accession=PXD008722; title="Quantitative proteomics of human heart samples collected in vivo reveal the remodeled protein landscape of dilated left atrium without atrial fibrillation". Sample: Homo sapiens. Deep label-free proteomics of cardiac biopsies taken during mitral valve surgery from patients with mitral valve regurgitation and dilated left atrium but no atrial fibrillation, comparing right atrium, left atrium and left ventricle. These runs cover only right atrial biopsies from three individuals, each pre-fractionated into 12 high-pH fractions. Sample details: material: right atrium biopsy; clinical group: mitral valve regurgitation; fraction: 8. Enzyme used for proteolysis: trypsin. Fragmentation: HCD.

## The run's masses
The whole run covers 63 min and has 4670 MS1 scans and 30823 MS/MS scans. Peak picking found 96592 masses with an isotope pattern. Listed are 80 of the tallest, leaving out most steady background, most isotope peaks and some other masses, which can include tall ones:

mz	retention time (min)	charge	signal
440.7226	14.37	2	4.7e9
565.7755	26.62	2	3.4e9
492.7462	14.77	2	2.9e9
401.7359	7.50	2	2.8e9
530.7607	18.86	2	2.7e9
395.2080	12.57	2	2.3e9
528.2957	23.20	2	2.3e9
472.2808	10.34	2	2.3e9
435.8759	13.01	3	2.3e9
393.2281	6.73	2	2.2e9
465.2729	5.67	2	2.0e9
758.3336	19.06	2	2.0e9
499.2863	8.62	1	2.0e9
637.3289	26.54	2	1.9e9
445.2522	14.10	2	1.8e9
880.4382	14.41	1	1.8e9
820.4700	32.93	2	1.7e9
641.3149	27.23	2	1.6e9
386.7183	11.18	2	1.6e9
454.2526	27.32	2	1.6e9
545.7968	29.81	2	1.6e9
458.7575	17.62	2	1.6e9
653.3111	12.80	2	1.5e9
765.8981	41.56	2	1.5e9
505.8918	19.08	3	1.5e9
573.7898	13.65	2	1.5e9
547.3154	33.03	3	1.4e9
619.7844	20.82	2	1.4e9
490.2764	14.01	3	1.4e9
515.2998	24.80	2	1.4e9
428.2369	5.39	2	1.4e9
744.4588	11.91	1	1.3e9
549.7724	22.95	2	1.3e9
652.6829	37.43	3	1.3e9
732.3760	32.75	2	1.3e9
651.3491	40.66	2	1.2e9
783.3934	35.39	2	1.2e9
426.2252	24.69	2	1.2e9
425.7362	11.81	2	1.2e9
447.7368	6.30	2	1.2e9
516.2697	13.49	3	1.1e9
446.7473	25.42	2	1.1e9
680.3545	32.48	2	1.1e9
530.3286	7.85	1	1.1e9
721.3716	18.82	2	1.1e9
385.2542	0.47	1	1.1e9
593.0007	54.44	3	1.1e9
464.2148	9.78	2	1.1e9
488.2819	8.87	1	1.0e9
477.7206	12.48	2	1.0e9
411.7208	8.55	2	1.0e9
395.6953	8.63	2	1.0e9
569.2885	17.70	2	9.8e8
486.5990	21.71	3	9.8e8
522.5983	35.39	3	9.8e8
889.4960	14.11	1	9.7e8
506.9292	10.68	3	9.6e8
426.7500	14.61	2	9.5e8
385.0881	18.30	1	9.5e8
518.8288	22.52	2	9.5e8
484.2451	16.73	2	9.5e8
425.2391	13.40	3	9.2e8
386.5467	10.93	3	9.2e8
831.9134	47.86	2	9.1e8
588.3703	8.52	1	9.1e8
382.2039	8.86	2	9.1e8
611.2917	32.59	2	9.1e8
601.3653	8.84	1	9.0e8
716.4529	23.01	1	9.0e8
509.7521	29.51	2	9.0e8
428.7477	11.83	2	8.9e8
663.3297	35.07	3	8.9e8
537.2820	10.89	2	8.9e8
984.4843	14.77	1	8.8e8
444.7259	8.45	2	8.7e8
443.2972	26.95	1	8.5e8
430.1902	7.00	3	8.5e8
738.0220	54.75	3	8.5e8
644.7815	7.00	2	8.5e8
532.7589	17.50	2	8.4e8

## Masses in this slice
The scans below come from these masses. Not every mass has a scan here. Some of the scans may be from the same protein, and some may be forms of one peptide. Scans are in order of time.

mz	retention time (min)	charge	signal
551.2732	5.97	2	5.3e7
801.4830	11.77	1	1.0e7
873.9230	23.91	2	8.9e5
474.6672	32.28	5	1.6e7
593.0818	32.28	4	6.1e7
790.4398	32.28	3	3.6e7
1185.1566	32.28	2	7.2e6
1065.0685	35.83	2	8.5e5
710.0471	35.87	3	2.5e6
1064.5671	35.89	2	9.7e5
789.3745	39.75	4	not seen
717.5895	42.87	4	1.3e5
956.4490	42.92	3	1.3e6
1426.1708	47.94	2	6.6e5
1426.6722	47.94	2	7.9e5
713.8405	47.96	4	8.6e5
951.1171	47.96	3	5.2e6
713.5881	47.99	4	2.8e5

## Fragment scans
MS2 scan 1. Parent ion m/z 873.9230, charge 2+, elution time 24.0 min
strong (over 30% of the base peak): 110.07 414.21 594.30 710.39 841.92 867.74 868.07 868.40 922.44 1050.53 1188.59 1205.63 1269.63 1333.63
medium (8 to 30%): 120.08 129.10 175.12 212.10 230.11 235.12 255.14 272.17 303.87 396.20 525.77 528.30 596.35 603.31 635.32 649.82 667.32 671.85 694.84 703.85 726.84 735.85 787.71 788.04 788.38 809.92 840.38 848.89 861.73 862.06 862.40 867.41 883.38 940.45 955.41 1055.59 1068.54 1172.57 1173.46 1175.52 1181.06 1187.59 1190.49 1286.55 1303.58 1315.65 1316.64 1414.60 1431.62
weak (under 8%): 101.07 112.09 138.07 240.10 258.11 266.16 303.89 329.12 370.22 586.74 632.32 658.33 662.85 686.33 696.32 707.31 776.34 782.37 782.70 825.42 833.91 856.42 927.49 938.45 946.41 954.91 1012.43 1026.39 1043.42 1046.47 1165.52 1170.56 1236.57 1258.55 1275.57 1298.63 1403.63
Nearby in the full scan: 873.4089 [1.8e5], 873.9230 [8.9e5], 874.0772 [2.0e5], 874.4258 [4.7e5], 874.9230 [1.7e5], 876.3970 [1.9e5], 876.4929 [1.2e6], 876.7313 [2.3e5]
Marked peaks: 175.12 [y_1 +R], 696.32 [y_6], 1236.57 [y_11], 1333.63 [y_12 +P], 667.32 [y_12^2], 735.85 [y_13^2 +H], 414.21 [b_3 +LYH], 938.45 [b_8], 396.20 [b_3-H2O], 101.07 [Imm-Q], 110.07 [Imm-H], 112.09 [Imm-R-NH3]
Putative peptide: LYHPNNAQLGM[Dioxidation]AVMR
Confidence in the match: less likely, 25%
Alternatives: LYHPNNAQLGMAVM[Dioxidation]R (less likely, 15%)
The doubt is over which residue is modified.
From: Histone-lysine N-methyltransferase SMYD1 (SMYD1, Q8NB12), if the peptide is right

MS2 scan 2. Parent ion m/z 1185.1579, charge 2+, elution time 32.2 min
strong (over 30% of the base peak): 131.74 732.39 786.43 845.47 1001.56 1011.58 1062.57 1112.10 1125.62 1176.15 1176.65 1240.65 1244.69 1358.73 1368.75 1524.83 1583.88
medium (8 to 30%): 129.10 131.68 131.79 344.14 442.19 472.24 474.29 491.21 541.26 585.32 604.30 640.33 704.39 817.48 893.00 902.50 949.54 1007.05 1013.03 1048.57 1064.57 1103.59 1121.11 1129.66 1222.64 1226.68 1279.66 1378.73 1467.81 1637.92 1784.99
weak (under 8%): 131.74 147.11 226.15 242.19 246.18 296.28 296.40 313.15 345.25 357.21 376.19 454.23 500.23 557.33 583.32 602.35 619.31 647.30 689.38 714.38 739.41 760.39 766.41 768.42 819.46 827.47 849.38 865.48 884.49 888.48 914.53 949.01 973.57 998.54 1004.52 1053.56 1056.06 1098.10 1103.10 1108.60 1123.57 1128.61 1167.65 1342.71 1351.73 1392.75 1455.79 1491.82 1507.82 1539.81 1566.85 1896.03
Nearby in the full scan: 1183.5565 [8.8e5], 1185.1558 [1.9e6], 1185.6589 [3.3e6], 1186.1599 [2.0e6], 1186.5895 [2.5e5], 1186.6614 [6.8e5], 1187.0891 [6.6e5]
Marked peaks: 147.11 [y_1 +K], 246.18 [y_2 +V], 345.25 [y_3 +V], 474.29 [y_4 +E], 602.35 [y_5 +Q], 689.38 [y_6 +S], 786.43 [y_7 +P], 914.53 [y_8 +K], 1011.58 [y_9 +P], 1125.62 [y_10 +N], 1240.65 [y_11 +D], 1368.75 [y_12 +K], 1467.81 [y_13 +V], 1524.83 [y_14 +G], 1637.92 [y_15 +L], 819.46 [y_15^2], 1784.99 [y_16 +F], 893.00 [y_16^2], 949.54 [y_17^2 +L], 1007.05 [y_18^2 +D], 1064.57 [y_19^2 +D], 1128.61 [y_20^2 +K], 242.19 [b_2 +LK], 357.21 [b_3 +D], 472.24 [b_4 +D], 585.32 [b_5 +L], 732.39 [b_6 +F], 845.47 [b_7 +L], 902.50 [b_8 +G], 1001.56 [b_9 +V], 1129.66 [b_10 +K], 1244.69 [b_11 +D], 1358.73 [b_12 +N], 1455.79 [b_13 +P], 1583.88 [b_14 +K], 884.49 [b_16^2 +PS], 1896.03 [b_17 +Q], 1013.03 [b_18^2 +E], 1062.57 [b_19^2 +V], 1112.10 [b_20^2 +V], 129.10 [y_1-H2O], 768.42 [y_7-H2O], 1108.60 [y_10-NH3], 1222.64 [y_11-H2O], 1507.82 [y_14-NH3], 998.54 [y_18-NH3^2], 1056.06 [y_19-NH3^2], 454.23 [b_4-H2O], 714.38 [b_6-H2O], 827.47 [b_7-H2O], 1226.68 [b_11-H2O], 1566.85 [b_14-NH3], 1004.52 [b_18-NH3^2], 1053.56 [b_19-H2O^2], 1103.10 [b_20-H2O^2], 1103.59 [b_20-NH3^2], 557.33 [a_5], 704.39 [a_6], 817.48 [a_7], 973.57 [a_9], 1176.15 [p-H2O^2], 1176.65 [p-NH3^2], 226.15 [internal PK], 313.15 [internal PSQ], 344.14 [internal DDL], 376.19 [internal DLF], 442.19 [internal PSQE], 491.21 [internal DDLF], 541.26 [internal PSQEV], 640.33 [internal PSQEVV]
Putative peptide: LKDDLFLGVKDNPKPSQEVVK
Confidence in the match: almost certain, 99%
From: Histone-lysine N-methyltransferase SMYD1 (SMYD1, Q8NB12)

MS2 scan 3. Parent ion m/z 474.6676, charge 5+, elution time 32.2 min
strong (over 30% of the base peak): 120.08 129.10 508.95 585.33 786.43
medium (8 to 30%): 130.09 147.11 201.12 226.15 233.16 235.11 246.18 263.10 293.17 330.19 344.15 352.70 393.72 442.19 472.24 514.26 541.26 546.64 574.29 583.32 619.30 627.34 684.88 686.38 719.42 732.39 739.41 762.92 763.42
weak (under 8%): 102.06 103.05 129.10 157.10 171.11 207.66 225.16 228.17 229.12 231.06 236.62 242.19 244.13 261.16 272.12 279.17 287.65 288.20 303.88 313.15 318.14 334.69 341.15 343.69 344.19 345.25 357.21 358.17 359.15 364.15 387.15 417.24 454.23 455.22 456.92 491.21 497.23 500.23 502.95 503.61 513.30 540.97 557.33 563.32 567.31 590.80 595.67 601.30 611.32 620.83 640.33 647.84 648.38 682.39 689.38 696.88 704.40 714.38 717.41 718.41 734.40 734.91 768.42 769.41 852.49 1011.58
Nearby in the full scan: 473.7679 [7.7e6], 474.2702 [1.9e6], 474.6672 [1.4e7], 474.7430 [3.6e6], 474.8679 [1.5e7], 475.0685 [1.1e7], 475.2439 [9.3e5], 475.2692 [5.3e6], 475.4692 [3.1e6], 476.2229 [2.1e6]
Same neutral mass as scan 2, at another charge and at about the same time. Recurring here: that scan's b_5, b_6, y_1, y_2, y_3, y_6, y_7 and y_9.
Marked peaks: 147.11 [y_1 +K], 246.18 [y_2 +V], 345.25 [y_3 +V], 689.38 [y_6 +SQE], 786.43 [y_7 +P], 393.72 [y_7^2], 1011.58 [y_9 +PK], 563.32 [y_10^2 +N], 620.83 [y_11^2 +D], 684.88 [y_12^2 +K], 456.92 [y_12^3], 734.40 [y_13^2 +V], 762.92 [y_14^2 +G], 508.95 [y_14^3], 546.64 [y_15^3 +L], 595.67 [y_16^3 +F], 242.19 [b_2 +LK], 357.21 [b_3 +D], 472.24 [b_4 +D], 236.62 [b_4^2], 585.33 [b_5 +L], 732.39 [b_6 +F], 129.10 [y_1-H2O], 130.09 [y_1-NH3], 228.17 [y_2-H2O], 768.42 [y_7-H2O], 769.41 [y_7-NH3], 225.16 [b_2-NH3], 454.23 [b_4-H2O], 567.31 [b_5-H2O], 714.38 [b_6-H2O], 557.33 [a_5], 704.40 [a_6], 157.10 [internal GV], 171.11 [internal LG], 201.12 [internal DL-CO], 226.15 [internal PK], 229.12 [internal DL], 231.06 [internal DD], 233.16 [internal LF-CO], 244.13 [internal KD], 261.16 [internal LF], 313.15 [internal PSQ], 344.15 [internal DDL], 358.17 [internal KDN], 359.15 [internal KDD], 442.19 [internal PSQE], 455.22 [internal KDNP], 491.21 [internal DDLF], 541.26 [internal PSQEV], 640.33 [internal PSQEVV], 102.06 [Imm-E], 120.08 [Imm-F], 763.42 [y_14^2 13C]
Putative peptide: LKDDLFLGVKDNPKPSQEVVK
Confidence in the match: almost certain, 99%
From: Histone-lysine N-methyltransferase SMYD1 (SMYD1, Q8NB12)

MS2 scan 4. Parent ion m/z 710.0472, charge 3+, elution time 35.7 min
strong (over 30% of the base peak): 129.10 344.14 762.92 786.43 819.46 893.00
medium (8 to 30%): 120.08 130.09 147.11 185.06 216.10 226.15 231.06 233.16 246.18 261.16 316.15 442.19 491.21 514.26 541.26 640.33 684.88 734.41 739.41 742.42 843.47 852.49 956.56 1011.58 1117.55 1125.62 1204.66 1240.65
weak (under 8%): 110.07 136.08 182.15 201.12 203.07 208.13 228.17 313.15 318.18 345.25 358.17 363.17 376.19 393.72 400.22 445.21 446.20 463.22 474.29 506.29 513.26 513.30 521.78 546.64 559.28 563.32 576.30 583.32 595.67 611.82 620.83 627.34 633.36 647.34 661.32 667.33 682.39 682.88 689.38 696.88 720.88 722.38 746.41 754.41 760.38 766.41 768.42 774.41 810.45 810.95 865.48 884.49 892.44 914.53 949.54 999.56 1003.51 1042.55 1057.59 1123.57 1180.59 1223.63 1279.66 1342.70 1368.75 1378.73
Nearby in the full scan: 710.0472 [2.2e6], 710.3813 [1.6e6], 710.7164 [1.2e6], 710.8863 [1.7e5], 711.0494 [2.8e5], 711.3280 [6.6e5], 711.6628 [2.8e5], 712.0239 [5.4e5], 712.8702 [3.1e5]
Against scan 2, the neutral mass is about 241.18 Da lighter. Shared peaks include that scan's y_8, y_9, y_10, y_11, y_12, y_15^2, y_16^2 and y_17^2. Shifted by that mass: that scan's b_4 to 231.06 (b_2 here), b_5 to 344.14 (b_3 here), b_6 to 491.21 (b_4 here), b_8 to 661.32 (b_6 here), b_9 to 760.38 (b_7 here).
Marked peaks: 147.11 [y_1 +K], 246.18 [y_2 +V], 345.25 [y_3 +V], 474.29 [y_4 +E], 689.38 [y_6 +SQ], 786.43 [y_7 +P], 393.72 [y_7^2], 914.53 [y_8 +K], 1011.58 [y_9 +P], 506.29 [y_9^2], 1125.62 [y_10 +N], 563.32 [y_10^2], 1240.65 [y_11 +D], 620.83 [y_11^2], 1368.75 [y_12 +K], 684.88 [y_12^2], 734.41 [y_13^2 +V], 762.92 [y_14^2 +G], 819.46 [y_15^2 +L], 893.00 [y_16^2 +F], 595.67 [y_16^3], 949.54 [y_17^2 +L], 633.36 [y_17^3], 231.06 [b_2 +DD], 344.14 [b_3 +L], 491.21 [b_4 +F], 661.32 [b_6 +LG], 760.38 [b_7 +V], 1003.51 [b_9 +KD], 1117.55 [b_10 +N], 559.28 [b_10^2], 1342.70 [b_12 +PK], 892.44 [b_16^2], 129.10 [y_1-H2O], 130.09 [y_1-NH3], 228.17 [y_2-H2O], 768.42 [y_7-H2O], 1223.63 [y_11-NH3], 611.82 [y_11-H2O^2], 754.41 [y_14-NH3^2], 810.45 [y_15-H2O^2], 810.95 [y_15-NH3^2], 884.49 [y_16-NH3^2], 203.07 [a_2], 316.15 [a_3], 463.22 [a_4], 216.10 [internal SQ], 226.15 [internal PK], 233.16 [internal LF-CO], 261.16 [internal LF], 313.15 [internal PSQ], 318.18 [internal FLG], 358.17 [internal KDN], 376.19 [internal DLF], 400.22 [internal GVKD], 442.19 [internal PSQE], 541.26 [internal PSQEV], 640.33 [internal PSQEVV], 667.33 [internal PKPSQE], 120.08 [Imm-F]
Putative peptide: DDLFLGVKDNPKPSQEVVK
Confidence in the match: almost certain, 99%
From: Histone-lysine N-methyltransferase SMYD1 (SMYD1, Q8NB12)

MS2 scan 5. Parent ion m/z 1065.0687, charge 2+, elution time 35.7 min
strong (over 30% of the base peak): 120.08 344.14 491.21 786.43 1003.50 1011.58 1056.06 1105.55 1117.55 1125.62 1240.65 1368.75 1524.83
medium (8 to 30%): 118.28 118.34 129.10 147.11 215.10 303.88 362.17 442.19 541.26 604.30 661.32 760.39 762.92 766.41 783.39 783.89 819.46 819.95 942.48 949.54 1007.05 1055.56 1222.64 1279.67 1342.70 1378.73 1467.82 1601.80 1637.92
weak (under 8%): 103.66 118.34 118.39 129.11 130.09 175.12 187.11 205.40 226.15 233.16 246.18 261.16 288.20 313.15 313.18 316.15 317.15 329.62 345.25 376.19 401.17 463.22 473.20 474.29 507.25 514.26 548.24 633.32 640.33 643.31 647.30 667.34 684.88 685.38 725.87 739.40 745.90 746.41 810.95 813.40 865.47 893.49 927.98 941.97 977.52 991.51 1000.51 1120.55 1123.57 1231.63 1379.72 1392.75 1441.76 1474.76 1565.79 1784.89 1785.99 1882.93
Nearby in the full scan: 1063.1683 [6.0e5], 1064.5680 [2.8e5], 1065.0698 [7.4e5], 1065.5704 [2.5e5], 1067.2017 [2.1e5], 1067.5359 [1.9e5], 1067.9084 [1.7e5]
Marked peaks: 147.11 [y_1 +K], 246.18 [y_2 +V], 345.25 [y_3 +V], 474.29 [y_4 +E], 786.43 [y_7 +PSQ], 1011.58 [y_9 +PK], 1125.62 [y_10 +N], 1240.65 [y_11 +D], 1368.75 [y_12 +K], 684.88 [y_12^2], 1467.82 [y_13 +V], 1524.83 [y_14 +G], 762.92 [y_14^2], 1637.92 [y_15 +L], 819.46 [y_15^2], 949.54 [y_17^2 +LF], 1007.05 [y_18^2 +D], 344.14 [b_3 +DDL], 491.21 [b_4 +F], 604.30 [b_5 +L], 661.32 [b_6 +G], 760.39 [b_7 +V], 1003.50 [b_9 +KD], 1117.55 [b_10 +N], 1342.70 [b_12 +PK], 941.97 [b_17^2], 991.51 [b_18^2 +V], 129.10 [y_1-H2O], 130.09 [y_1-NH3], 1222.64 [y_11-H2O], 810.95 [y_15-NH3^2], 473.20 [b_4-H2O], 643.31 [b_6-H2O], 316.15 [a_3], 463.22 [a_4], 633.32 [a_6], 1055.56 [p-H2O^2], 1056.06 [p-NH3^2], 226.15 [internal PK], 233.16 [internal LF-CO], 261.16 [internal LF], 313.15 [internal PSQ], 313.18 [internal KPS], 376.19 [internal DLF], 442.19 [internal PSQE], 541.26 [internal PSQEV], 640.33 [internal PSQEVV], 667.34 [internal PKPSQE], 120.08 [Imm-F], 685.38 [y_12^2 13C], 942.48 [b_17^2 13C]
Putative peptide: DDLFLGVKDNPKPSQEVVK isolated at M+1
Confidence in the match: almost certain, 99%
From: Histone-lysine N-methyltransferase SMYD1 (SMYD1, Q8NB12)

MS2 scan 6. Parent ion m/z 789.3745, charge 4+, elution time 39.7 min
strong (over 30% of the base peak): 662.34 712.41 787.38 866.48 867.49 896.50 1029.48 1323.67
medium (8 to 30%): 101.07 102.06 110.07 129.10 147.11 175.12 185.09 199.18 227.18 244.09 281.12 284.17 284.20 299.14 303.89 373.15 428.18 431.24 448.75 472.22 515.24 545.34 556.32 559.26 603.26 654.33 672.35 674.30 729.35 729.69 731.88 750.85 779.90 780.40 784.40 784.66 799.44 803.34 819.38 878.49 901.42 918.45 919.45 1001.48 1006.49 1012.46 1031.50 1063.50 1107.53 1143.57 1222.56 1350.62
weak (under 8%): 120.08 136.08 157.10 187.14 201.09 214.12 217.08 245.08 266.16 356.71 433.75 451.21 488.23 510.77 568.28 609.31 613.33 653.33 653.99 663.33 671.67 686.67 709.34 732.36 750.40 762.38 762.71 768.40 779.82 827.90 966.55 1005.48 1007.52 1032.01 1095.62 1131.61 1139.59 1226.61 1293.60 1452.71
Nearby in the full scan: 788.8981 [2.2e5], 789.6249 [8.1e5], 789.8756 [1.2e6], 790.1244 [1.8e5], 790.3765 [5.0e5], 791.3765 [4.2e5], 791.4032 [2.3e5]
Marked peaks: 147.11 [y_1 +K], 284.17 [y_2 +H], 431.24 [y_3 +F], 712.41 [y_6 +PAL], 356.71 [y_6^2], 799.44 [y_7 +S], 896.50 [y_8 +P], 448.75 [y_8^2], 1139.59 [y_10 +NE], 1226.61 [y_11 +S], 1323.67 [y_12 +P], 662.34 [y_12^2], 1452.71 [y_13 +E], 762.38 [y_14^2 +A], 827.90 [y_15^2 +M], 1063.50 [y_19^2], 709.34 [y_19^3], 488.23 [b_4], 559.26 [b_5 +A], 672.35 [b_6 +L], 787.38 [b_7 +N[Deamidated]], 901.42 [b_8 +N], 451.21 [b_8^2], 1029.48 [b_9 +Q], 515.24 [b_9^2], 750.85 [b_13^2], 129.10 [y_1-H2O], 266.16 [y_2-H2O], 878.49 [y_8-H2O], 1007.52 [y_9-H2O], 653.33 [y_12-H2O^2], 819.38 [y_15-NH3^2], 1012.46 [b_9-NH3], 1001.48 [a_9], 157.10 [internal PS-CO], 185.09 [internal PS], 201.09 [internal EA], 244.09 [internal NE], 281.12 [internal PSN-H2O], 299.14 [internal PSN], 373.15 [internal QPM[Oxidation]], 428.18 [internal EPSN], 472.22 [internal PM[Oxidation]QV], 603.26 [internal PM[Oxidation]QVM], 613.33 [internal PSPALF], 674.30 [internal PM[Oxidation]QVMA], 101.07 [Imm-Q], 102.06 [Imm-E], 110.07 [Imm-H], 120.08 [Imm-F]
Putative peptide: MREAALN[Deamidated]NQPM[Oxidation]QVMAEPSNEPSPALFHK
Confidence in the match: highly likely, 90%
Alternatives: MREAALN[Deamidated]NQP[Oxidation]MQVMAEPSNEPSPALFHK (less likely, 10%)
The doubt is over which residue is modified.
From: Histone-lysine N-methyltransferase SMYD1 (SMYD1, Q8NB12)

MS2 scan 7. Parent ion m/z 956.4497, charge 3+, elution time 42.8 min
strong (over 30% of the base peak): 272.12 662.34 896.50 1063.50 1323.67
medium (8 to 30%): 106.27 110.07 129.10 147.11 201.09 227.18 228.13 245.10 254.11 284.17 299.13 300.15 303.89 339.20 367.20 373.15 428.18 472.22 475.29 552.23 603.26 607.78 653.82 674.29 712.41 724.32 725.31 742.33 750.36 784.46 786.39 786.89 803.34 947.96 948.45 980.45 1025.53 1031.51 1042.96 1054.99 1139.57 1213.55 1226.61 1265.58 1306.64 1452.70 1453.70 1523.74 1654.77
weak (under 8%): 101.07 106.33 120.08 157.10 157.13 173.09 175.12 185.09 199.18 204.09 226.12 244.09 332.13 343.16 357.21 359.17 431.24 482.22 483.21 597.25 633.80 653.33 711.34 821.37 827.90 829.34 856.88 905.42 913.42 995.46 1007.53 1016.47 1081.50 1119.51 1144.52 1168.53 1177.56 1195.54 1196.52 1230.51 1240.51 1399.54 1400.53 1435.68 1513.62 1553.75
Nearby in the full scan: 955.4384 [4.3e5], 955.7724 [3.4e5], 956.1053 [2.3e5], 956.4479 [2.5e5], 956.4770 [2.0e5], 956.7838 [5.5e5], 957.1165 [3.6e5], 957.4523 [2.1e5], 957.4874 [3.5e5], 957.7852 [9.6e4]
Relative to scan 6, this peptide measures about 287.14 Da lighter. Shared peaks include scan 6's y_8, y_10, y_11, y_12, y_12^2, y_13, y_15^2 and y_19^2. Moved by the same mass: scan 6's b_4 to 201.09 (b_2 here), b_5 to 272.12 (b_3 here), b_9 to 742.33 (b_7 here).
Marked peaks: 147.11 [y_1 +K], 284.17 [y_2 +H], 431.24 [y_3 +F], 712.41 [y_6 +PAL], 896.50 [y_8 +PS], 1025.53 [y_9 +E], 1139.57 [y_10 +N], 1226.61 [y_11 +S], 1323.67 [y_12 +P], 662.34 [y_12^2], 1452.70 [y_13 +E], 1523.74 [y_14 +A], 1654.77 [y_15 +M], 827.90 [y_15^2], 1063.50 [y_19^2], 201.09 [b_2 +EA], 272.12 [b_3 +A], 742.33 [b_7], 1213.55 [b_11], 129.10 [y_1-H2O], 1007.53 [y_9-H2O], 1306.64 [y_12-NH3], 653.33 [y_12-H2O^2], 653.82 [y_12-NH3^2], 1435.68 [y_13-NH3], 1031.51 [y_19-CH4SO^2], 1054.99 [y_19-NH3^2], 254.11 [b_3-H2O], 367.20 [b_4-H2O], 482.22 [b_5-H2O], 483.21 [b_5-NH3], 597.25 [b_6-NH3], 724.32 [b_7-H2O], 725.31 [b_7-NH3], 821.37 [b_8-H2O], 1195.54 [b_11-H2O], 1196.52 [b_11-NH3], 173.09 [a_2], 157.10 [internal PS-CO], 185.09 [internal PS], 226.12 [internal QP], 228.13 [internal QV], 244.09 [internal NE], 245.10 [internal PM[Oxidation]], 299.13 [internal PSN], 300.15 [internal ALN[Deamidated]], 332.13 [internal MAE], 343.16 [internal LN[Deamidated]N], 373.15 [internal QPM[Oxidation]], 428.18 [internal EPSN], 472.22 [internal PM[Oxidation]QV], 603.26 [internal PM[Oxidation]QVM], 674.29 [internal PM[Oxidation]QVMA], 101.07 [Imm-Q], 110.07 [Imm-H], 120.08 [Imm-F], 1453.70 [y_13 13C]
Putative peptide: EAALN[Deamidated]NQPM[Oxidation]QVMAEPSNEPSPALFHK
Confidence in the match: highly likely, 85%
Alternatives: EAALN[Deamidated]NQP[Oxidation]MQVMAEPSNEPSPALFHK (less likely, 5%); EAALNN[Deamidated]QPM[Oxidation]QVMAEPSNEPSPALFHK (less likely, 5%)
The doubt is over which residue is modified.
From: Histone-lysine N-methyltransferase SMYD1 (SMYD1, Q8NB12)

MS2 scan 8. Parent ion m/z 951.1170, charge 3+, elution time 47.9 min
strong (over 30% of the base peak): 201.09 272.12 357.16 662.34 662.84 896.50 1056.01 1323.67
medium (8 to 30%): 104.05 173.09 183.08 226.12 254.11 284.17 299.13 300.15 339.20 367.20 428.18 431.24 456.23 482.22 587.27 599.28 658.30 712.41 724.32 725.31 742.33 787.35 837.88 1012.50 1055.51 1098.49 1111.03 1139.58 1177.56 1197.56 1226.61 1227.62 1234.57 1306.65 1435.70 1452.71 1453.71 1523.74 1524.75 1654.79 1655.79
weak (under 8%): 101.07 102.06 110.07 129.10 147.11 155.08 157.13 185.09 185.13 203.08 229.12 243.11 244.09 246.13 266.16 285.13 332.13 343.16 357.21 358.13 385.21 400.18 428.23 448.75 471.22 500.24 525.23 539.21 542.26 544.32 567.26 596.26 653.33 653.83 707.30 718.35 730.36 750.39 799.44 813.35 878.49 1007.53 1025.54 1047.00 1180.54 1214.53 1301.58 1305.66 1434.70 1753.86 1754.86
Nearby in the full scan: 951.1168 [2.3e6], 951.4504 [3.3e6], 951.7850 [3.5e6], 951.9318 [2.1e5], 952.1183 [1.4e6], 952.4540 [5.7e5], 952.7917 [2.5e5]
Compared with scan 7, the neutral mass is about 16.00 Da lighter. Shared peaks include scan 7's y_9, y_10, y_11, y_12, y_12^2, y_13, y_14 and y_15. Shifted by that mass, divided by the ion's charge: that scan's b_11 to 1197.56, y_19^2 to 1055.51.
Marked peaks: 147.11 [y_1 +K], 284.17 [y_2 +H], 431.24 [y_3 +F], 544.32 [y_4 +L], 712.41 [y_6 +PA], 799.44 [y_7 +S], 896.50 [y_8 +P], 448.75 [y_8^2], 1025.54 [y_9 +E], 1139.58 [y_10 +N], 1226.61 [y_11 +S], 1323.67 [y_12 +P], 662.34 [y_12^2], 1452.71 [y_13 +E], 1523.74 [y_14 +A], 1654.79 [y_15 +M], 1753.86 [y_16 +V], 1055.51 [y_19^2 +PMQ], 201.09 [b_2 +EA], 272.12 [b_3 +A], 385.21 [b_4 +L], 500.24 [b_5 +N[Deamidated]], 742.33 [b_7 +NQ], 1098.49 [b_10 +PMQ], 1197.56 [b_11 +V], 129.10 [y_1-H2O], 266.16 [y_2-H2O], 878.49 [y_8-H2O], 1007.53 [y_9-H2O], 1305.66 [y_12-H2O], 1306.65 [y_12-NH3], 653.33 [y_12-H2O^2], 653.83 [y_12-NH3^2], 1434.70 [y_13-H2O], 1047.00 [y_19-NH3^2], 1111.03 [y_20-NH3^2], 183.08 [b_2-H2O], 254.11 [b_3-H2O], 367.20 [b_4-H2O], 482.22 [b_5-H2O], 596.26 [b_6-H2O], 724.32 [b_7-H2O], 725.31 [b_7-NH3], 1180.54 [b_11-NH3], 102.06 [a_1], 173.09 [a_2], 357.21 [a_4], 157.13 [internal AL-CO], 185.09 [internal PS], 185.13 [internal AL], 203.08 [internal MA], 226.12 [internal QP], 229.12 [internal LN[Deamidated]], 243.11 [internal NQ], 244.09 [internal NE], 285.13 [internal FH], 299.13 [internal PSN], 300.15 [internal ALN[Deamidated]], 332.13 [internal MAE], 343.16 [internal LN[Deamidated]N], 357.16 [internal QPM], 358.13 [internal N[Deamidated]NQ], 428.18 [internal EPSN], 456.23 [internal PMQV], 471.22 [internal LN[Deamidated]NQ], 525.23 [internal PSNEP], 587.27 [internal PMQVM], 658.30 [internal PMQVMA], 101.07 [Imm-Q], 104.05 [Imm-M], 110.07 [Imm-H], 662.84 [y_12^2 13C], 1227.62 [y_11 13C], 1435.70 [y_13-H2O 13C], 1453.71 [y_13 13C], 1524.75 [y_14 13C], 1655.79 [y_15 13C], 1754.86 [y_16 13C]
Putative peptide: EAALN[Deamidated]NQPMQVMAEPSNEPSPALFHK
Confidence in the match: highly likely, 95%
From: Histone-lysine N-methyltransferase SMYD1 (SMYD1, Q8NB12)

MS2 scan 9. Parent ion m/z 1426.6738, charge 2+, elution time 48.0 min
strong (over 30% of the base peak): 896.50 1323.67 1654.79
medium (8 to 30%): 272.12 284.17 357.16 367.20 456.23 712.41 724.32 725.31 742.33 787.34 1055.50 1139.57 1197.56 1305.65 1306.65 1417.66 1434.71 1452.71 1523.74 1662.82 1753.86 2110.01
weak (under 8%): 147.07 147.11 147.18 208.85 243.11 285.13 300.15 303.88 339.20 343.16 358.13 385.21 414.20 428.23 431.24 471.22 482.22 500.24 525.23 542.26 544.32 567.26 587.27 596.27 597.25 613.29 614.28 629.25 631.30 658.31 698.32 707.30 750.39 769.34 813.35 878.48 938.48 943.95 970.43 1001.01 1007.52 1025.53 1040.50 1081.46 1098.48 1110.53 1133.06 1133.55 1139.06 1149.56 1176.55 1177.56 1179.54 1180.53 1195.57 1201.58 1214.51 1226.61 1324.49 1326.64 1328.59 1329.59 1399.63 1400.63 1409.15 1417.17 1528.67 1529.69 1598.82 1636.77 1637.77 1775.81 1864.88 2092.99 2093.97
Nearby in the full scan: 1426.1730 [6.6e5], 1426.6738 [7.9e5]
Marked peaks: 147.11 [y_1 +K], 284.17 [y_2 +H], 431.24 [y_3 +F], 544.32 [y_4 +L], 712.41 [y_6 +PA], 896.50 [y_8 +PS], 1025.53 [y_9 +E], 1139.57 [y_10 +N], 1226.61 [y_11 +S], 1323.67 [y_12 +P], 1452.71 [y_13 +E], 1523.74 [y_14 +A], 1654.79 [y_15 +M], 1753.86 [y_16 +V], 2110.01 [y_19 +PMQ], 1055.50 [y_19^2], 1176.55 [y_21^2 +NQ], 272.12 [b_3 +EAA], 385.21 [b_4 +L], 500.24 [b_5 +N[Deamidated]], 614.28 [b_6 +N], 742.33 [b_7 +Q], 970.43 [b_9 +PM], 1098.48 [b_10 +Q], 1197.56 [b_11 +V], 1328.59 [b_12 +M], 1399.63 [b_13 +A], 1528.67 [b_14 +E], 878.48 [y_8-H2O], 1007.52 [y_9-H2O], 1305.65 [y_12-H2O], 1306.65 [y_12-NH3], 1434.71 [y_13-H2O], 1636.77 [y_15-H2O], 1637.77 [y_15-NH3], 1864.88 [y_17-NH3], 2092.99 [y_19-NH3], 1110.53 [y_20-H2O^2], 367.20 [b_4-H2O], 482.22 [b_5-H2O], 596.27 [b_6-H2O], 597.25 [b_6-NH3], 724.32 [b_7-H2O], 725.31 [b_7-NH3], 1081.46 [b_10-NH3], 1179.54 [b_11-H2O], 1180.53 [b_11-NH3], 1417.17 [p-H2O^2], 1417.66 [p-NH3^2], 243.11 [internal NQ], 285.13 [internal FH], 300.15 [internal ALN[Deamidated]], 343.16 [internal LN[Deamidated]N], 357.16 [internal QPM], 358.13 [internal N[Deamidated]NQ], 414.20 [internal ALN[Deamidated]N], 456.23 [internal PMQV], 471.22 [internal LN[Deamidated]NQ], 525.23 [internal PSNEP], 587.27 [internal PMQVM], 658.31 [internal PMQVMA], 1329.59 [b_12 13C], 1400.63 [b_13 13C], 1529.69 [b_14 13C]
Putative peptide: EAALN[Deamidated]NQPMQVMAEPSNEPSPALFHK isolated at M+1
Confidence in the match: highly likely, 90%
From: Histone-lysine N-methyltransferase SMYD1 (SMYD1, Q8NB12)

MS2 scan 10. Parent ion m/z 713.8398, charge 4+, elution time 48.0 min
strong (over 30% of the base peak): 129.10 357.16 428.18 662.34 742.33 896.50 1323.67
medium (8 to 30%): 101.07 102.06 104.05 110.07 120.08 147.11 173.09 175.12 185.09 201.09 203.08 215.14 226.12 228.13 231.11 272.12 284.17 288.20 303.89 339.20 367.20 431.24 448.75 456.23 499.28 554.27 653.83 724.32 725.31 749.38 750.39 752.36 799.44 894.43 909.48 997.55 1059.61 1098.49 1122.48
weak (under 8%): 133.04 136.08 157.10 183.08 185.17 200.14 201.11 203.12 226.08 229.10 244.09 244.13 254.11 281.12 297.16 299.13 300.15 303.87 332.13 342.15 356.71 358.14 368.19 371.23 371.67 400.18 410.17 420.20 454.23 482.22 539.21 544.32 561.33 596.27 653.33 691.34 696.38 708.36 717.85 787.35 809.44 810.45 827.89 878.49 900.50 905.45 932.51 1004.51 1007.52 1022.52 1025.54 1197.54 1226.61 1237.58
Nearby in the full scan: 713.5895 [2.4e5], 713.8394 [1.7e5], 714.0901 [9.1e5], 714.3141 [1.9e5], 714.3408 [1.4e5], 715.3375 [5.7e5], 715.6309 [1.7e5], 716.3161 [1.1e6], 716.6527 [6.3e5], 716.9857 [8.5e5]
Marked peaks: 147.11 [y_1 +K], 284.17 [y_2 +H], 431.24 [y_3 +F], 544.32 [y_4 +L], 356.71 [y_6^2 +PA], 799.44 [y_7 +S], 896.50 [y_8 +P], 448.75 [y_8^2], 1025.54 [y_9 +E], 1226.61 [y_11 +SN], 1323.67 [y_12 +P], 662.34 [y_12^2], 827.89 [y_15^2 +MAE], 201.09 [b_2 +EA], 272.12 [b_3 +A], 742.33 [b_7], 1098.49 [b_10 +PMQ], 1197.54 [b_11 +V], 129.10 [y_1-H2O], 878.49 [y_8-H2O], 1007.52 [y_9-H2O], 653.33 [y_12-H2O^2], 653.83 [y_12-NH3^2], 717.85 [y_13-H2O^2], 183.08 [b_2-H2O], 254.11 [b_3-H2O], 367.20 [b_4-H2O], 482.22 [b_5-H2O], 596.27 [b_6-H2O], 724.32 [b_7-H2O], 725.31 [b_7-NH3], 102.06 [a_1], 173.09 [a_2], 244.13 [a_3], 157.10 [internal PS-CO], 185.09 [internal PS], 200.14 [internal QV-CO], 201.11 [internal PM-CO], 203.08 [internal MA], 203.12 [internal VM-CO], 226.08 [internal NE-H2O], 226.12 [internal QP], 228.13 [internal QV], 229.10 [internal PM], 231.11 [internal VM], 244.09 [internal NE], 281.12 [internal PSN-H2O], 299.13 [internal PSN], 300.15 [internal ALN[Deamidated]], 332.13 [internal MAE], 357.16 [internal QPM], 358.14 [internal N[Deamidated]NQ], 428.18 [internal EPSN], 456.23 [internal PMQV], 101.07 [Imm-Q], 104.05 [Imm-M], 110.07 [Imm-H], 120.08 [Imm-F]
Putative peptide: EAALN[Deamidated]NQPMQVMAEPSNEPSPALFHK isolated at M+1
Confidence in the match: more likely than not, 75%
Alternatives: EAALNN[Deamidated]QPMQVMAEPSNEPSPALFHK isolated at M+1 (less likely, 10%)
From: Histone-lysine N-methyltransferase SMYD1 (SMYD1, Q8NB12)

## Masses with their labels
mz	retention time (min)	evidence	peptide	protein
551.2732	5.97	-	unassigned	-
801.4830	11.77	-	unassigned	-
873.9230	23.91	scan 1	LYHPNNAQLGM[Dioxidation]AVMR (only a guess)	SMYD1, if the peptide is right
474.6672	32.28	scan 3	LKDDLFLGVKDNPKPSQEVVK	SMYD1
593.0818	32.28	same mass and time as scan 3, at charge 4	LKDDLFLGVKDNPKPSQEVVK	SMYD1
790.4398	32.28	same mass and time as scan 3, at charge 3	LKDDLFLGVKDNPKPSQEVVK	SMYD1
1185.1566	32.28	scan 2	LKDDLFLGVKDNPKPSQEVVK	SMYD1
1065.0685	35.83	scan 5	DDLFLGVKDNPKPSQEVVK isolated at M+1	SMYD1
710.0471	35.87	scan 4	DDLFLGVKDNPKPSQEVVK	SMYD1
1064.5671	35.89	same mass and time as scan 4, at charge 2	DDLFLGVKDNPKPSQEVVK	SMYD1
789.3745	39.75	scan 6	MREAALN[Deamidated]NQPM[Oxidation]QVMAEPSNEPSPALFHK (site uncertain)	SMYD1
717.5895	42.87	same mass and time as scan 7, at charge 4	EAALN[Deamidated]NQPM[Oxidation]QVMAEPSNEPSPALFHK (site uncertain)	SMYD1
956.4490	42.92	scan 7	EAALN[Deamidated]NQPM[Oxidation]QVMAEPSNEPSPALFHK (site uncertain)	SMYD1
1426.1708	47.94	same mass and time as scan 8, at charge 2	EAALN[Deamidated]NQPMQVMAEPSNEPSPALFHK	SMYD1
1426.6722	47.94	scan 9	EAALN[Deamidated]NQPMQVMAEPSNEPSPALFHK isolated at M+1	SMYD1
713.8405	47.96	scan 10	EAALN[Deamidated]NQPMQVMAEPSNEPSPALFHK isolated at M+1 (uncertain)	SMYD1
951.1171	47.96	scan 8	EAALN[Deamidated]NQPMQVMAEPSNEPSPALFHK	SMYD1
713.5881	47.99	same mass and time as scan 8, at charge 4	EAALN[Deamidated]NQPMQVMAEPSNEPSPALFHK	SMYD1

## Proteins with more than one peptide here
- Scans 2, 3, 4, 5, 6, 7, 8, 9 and 10: 4 peptides of Histone-lysine N-methyltransferase SMYD1 (SMYD1, Q8NB12). These scans cover residues 283-303 and 461-488 of its 490 residues. Scan 1 may belong here too.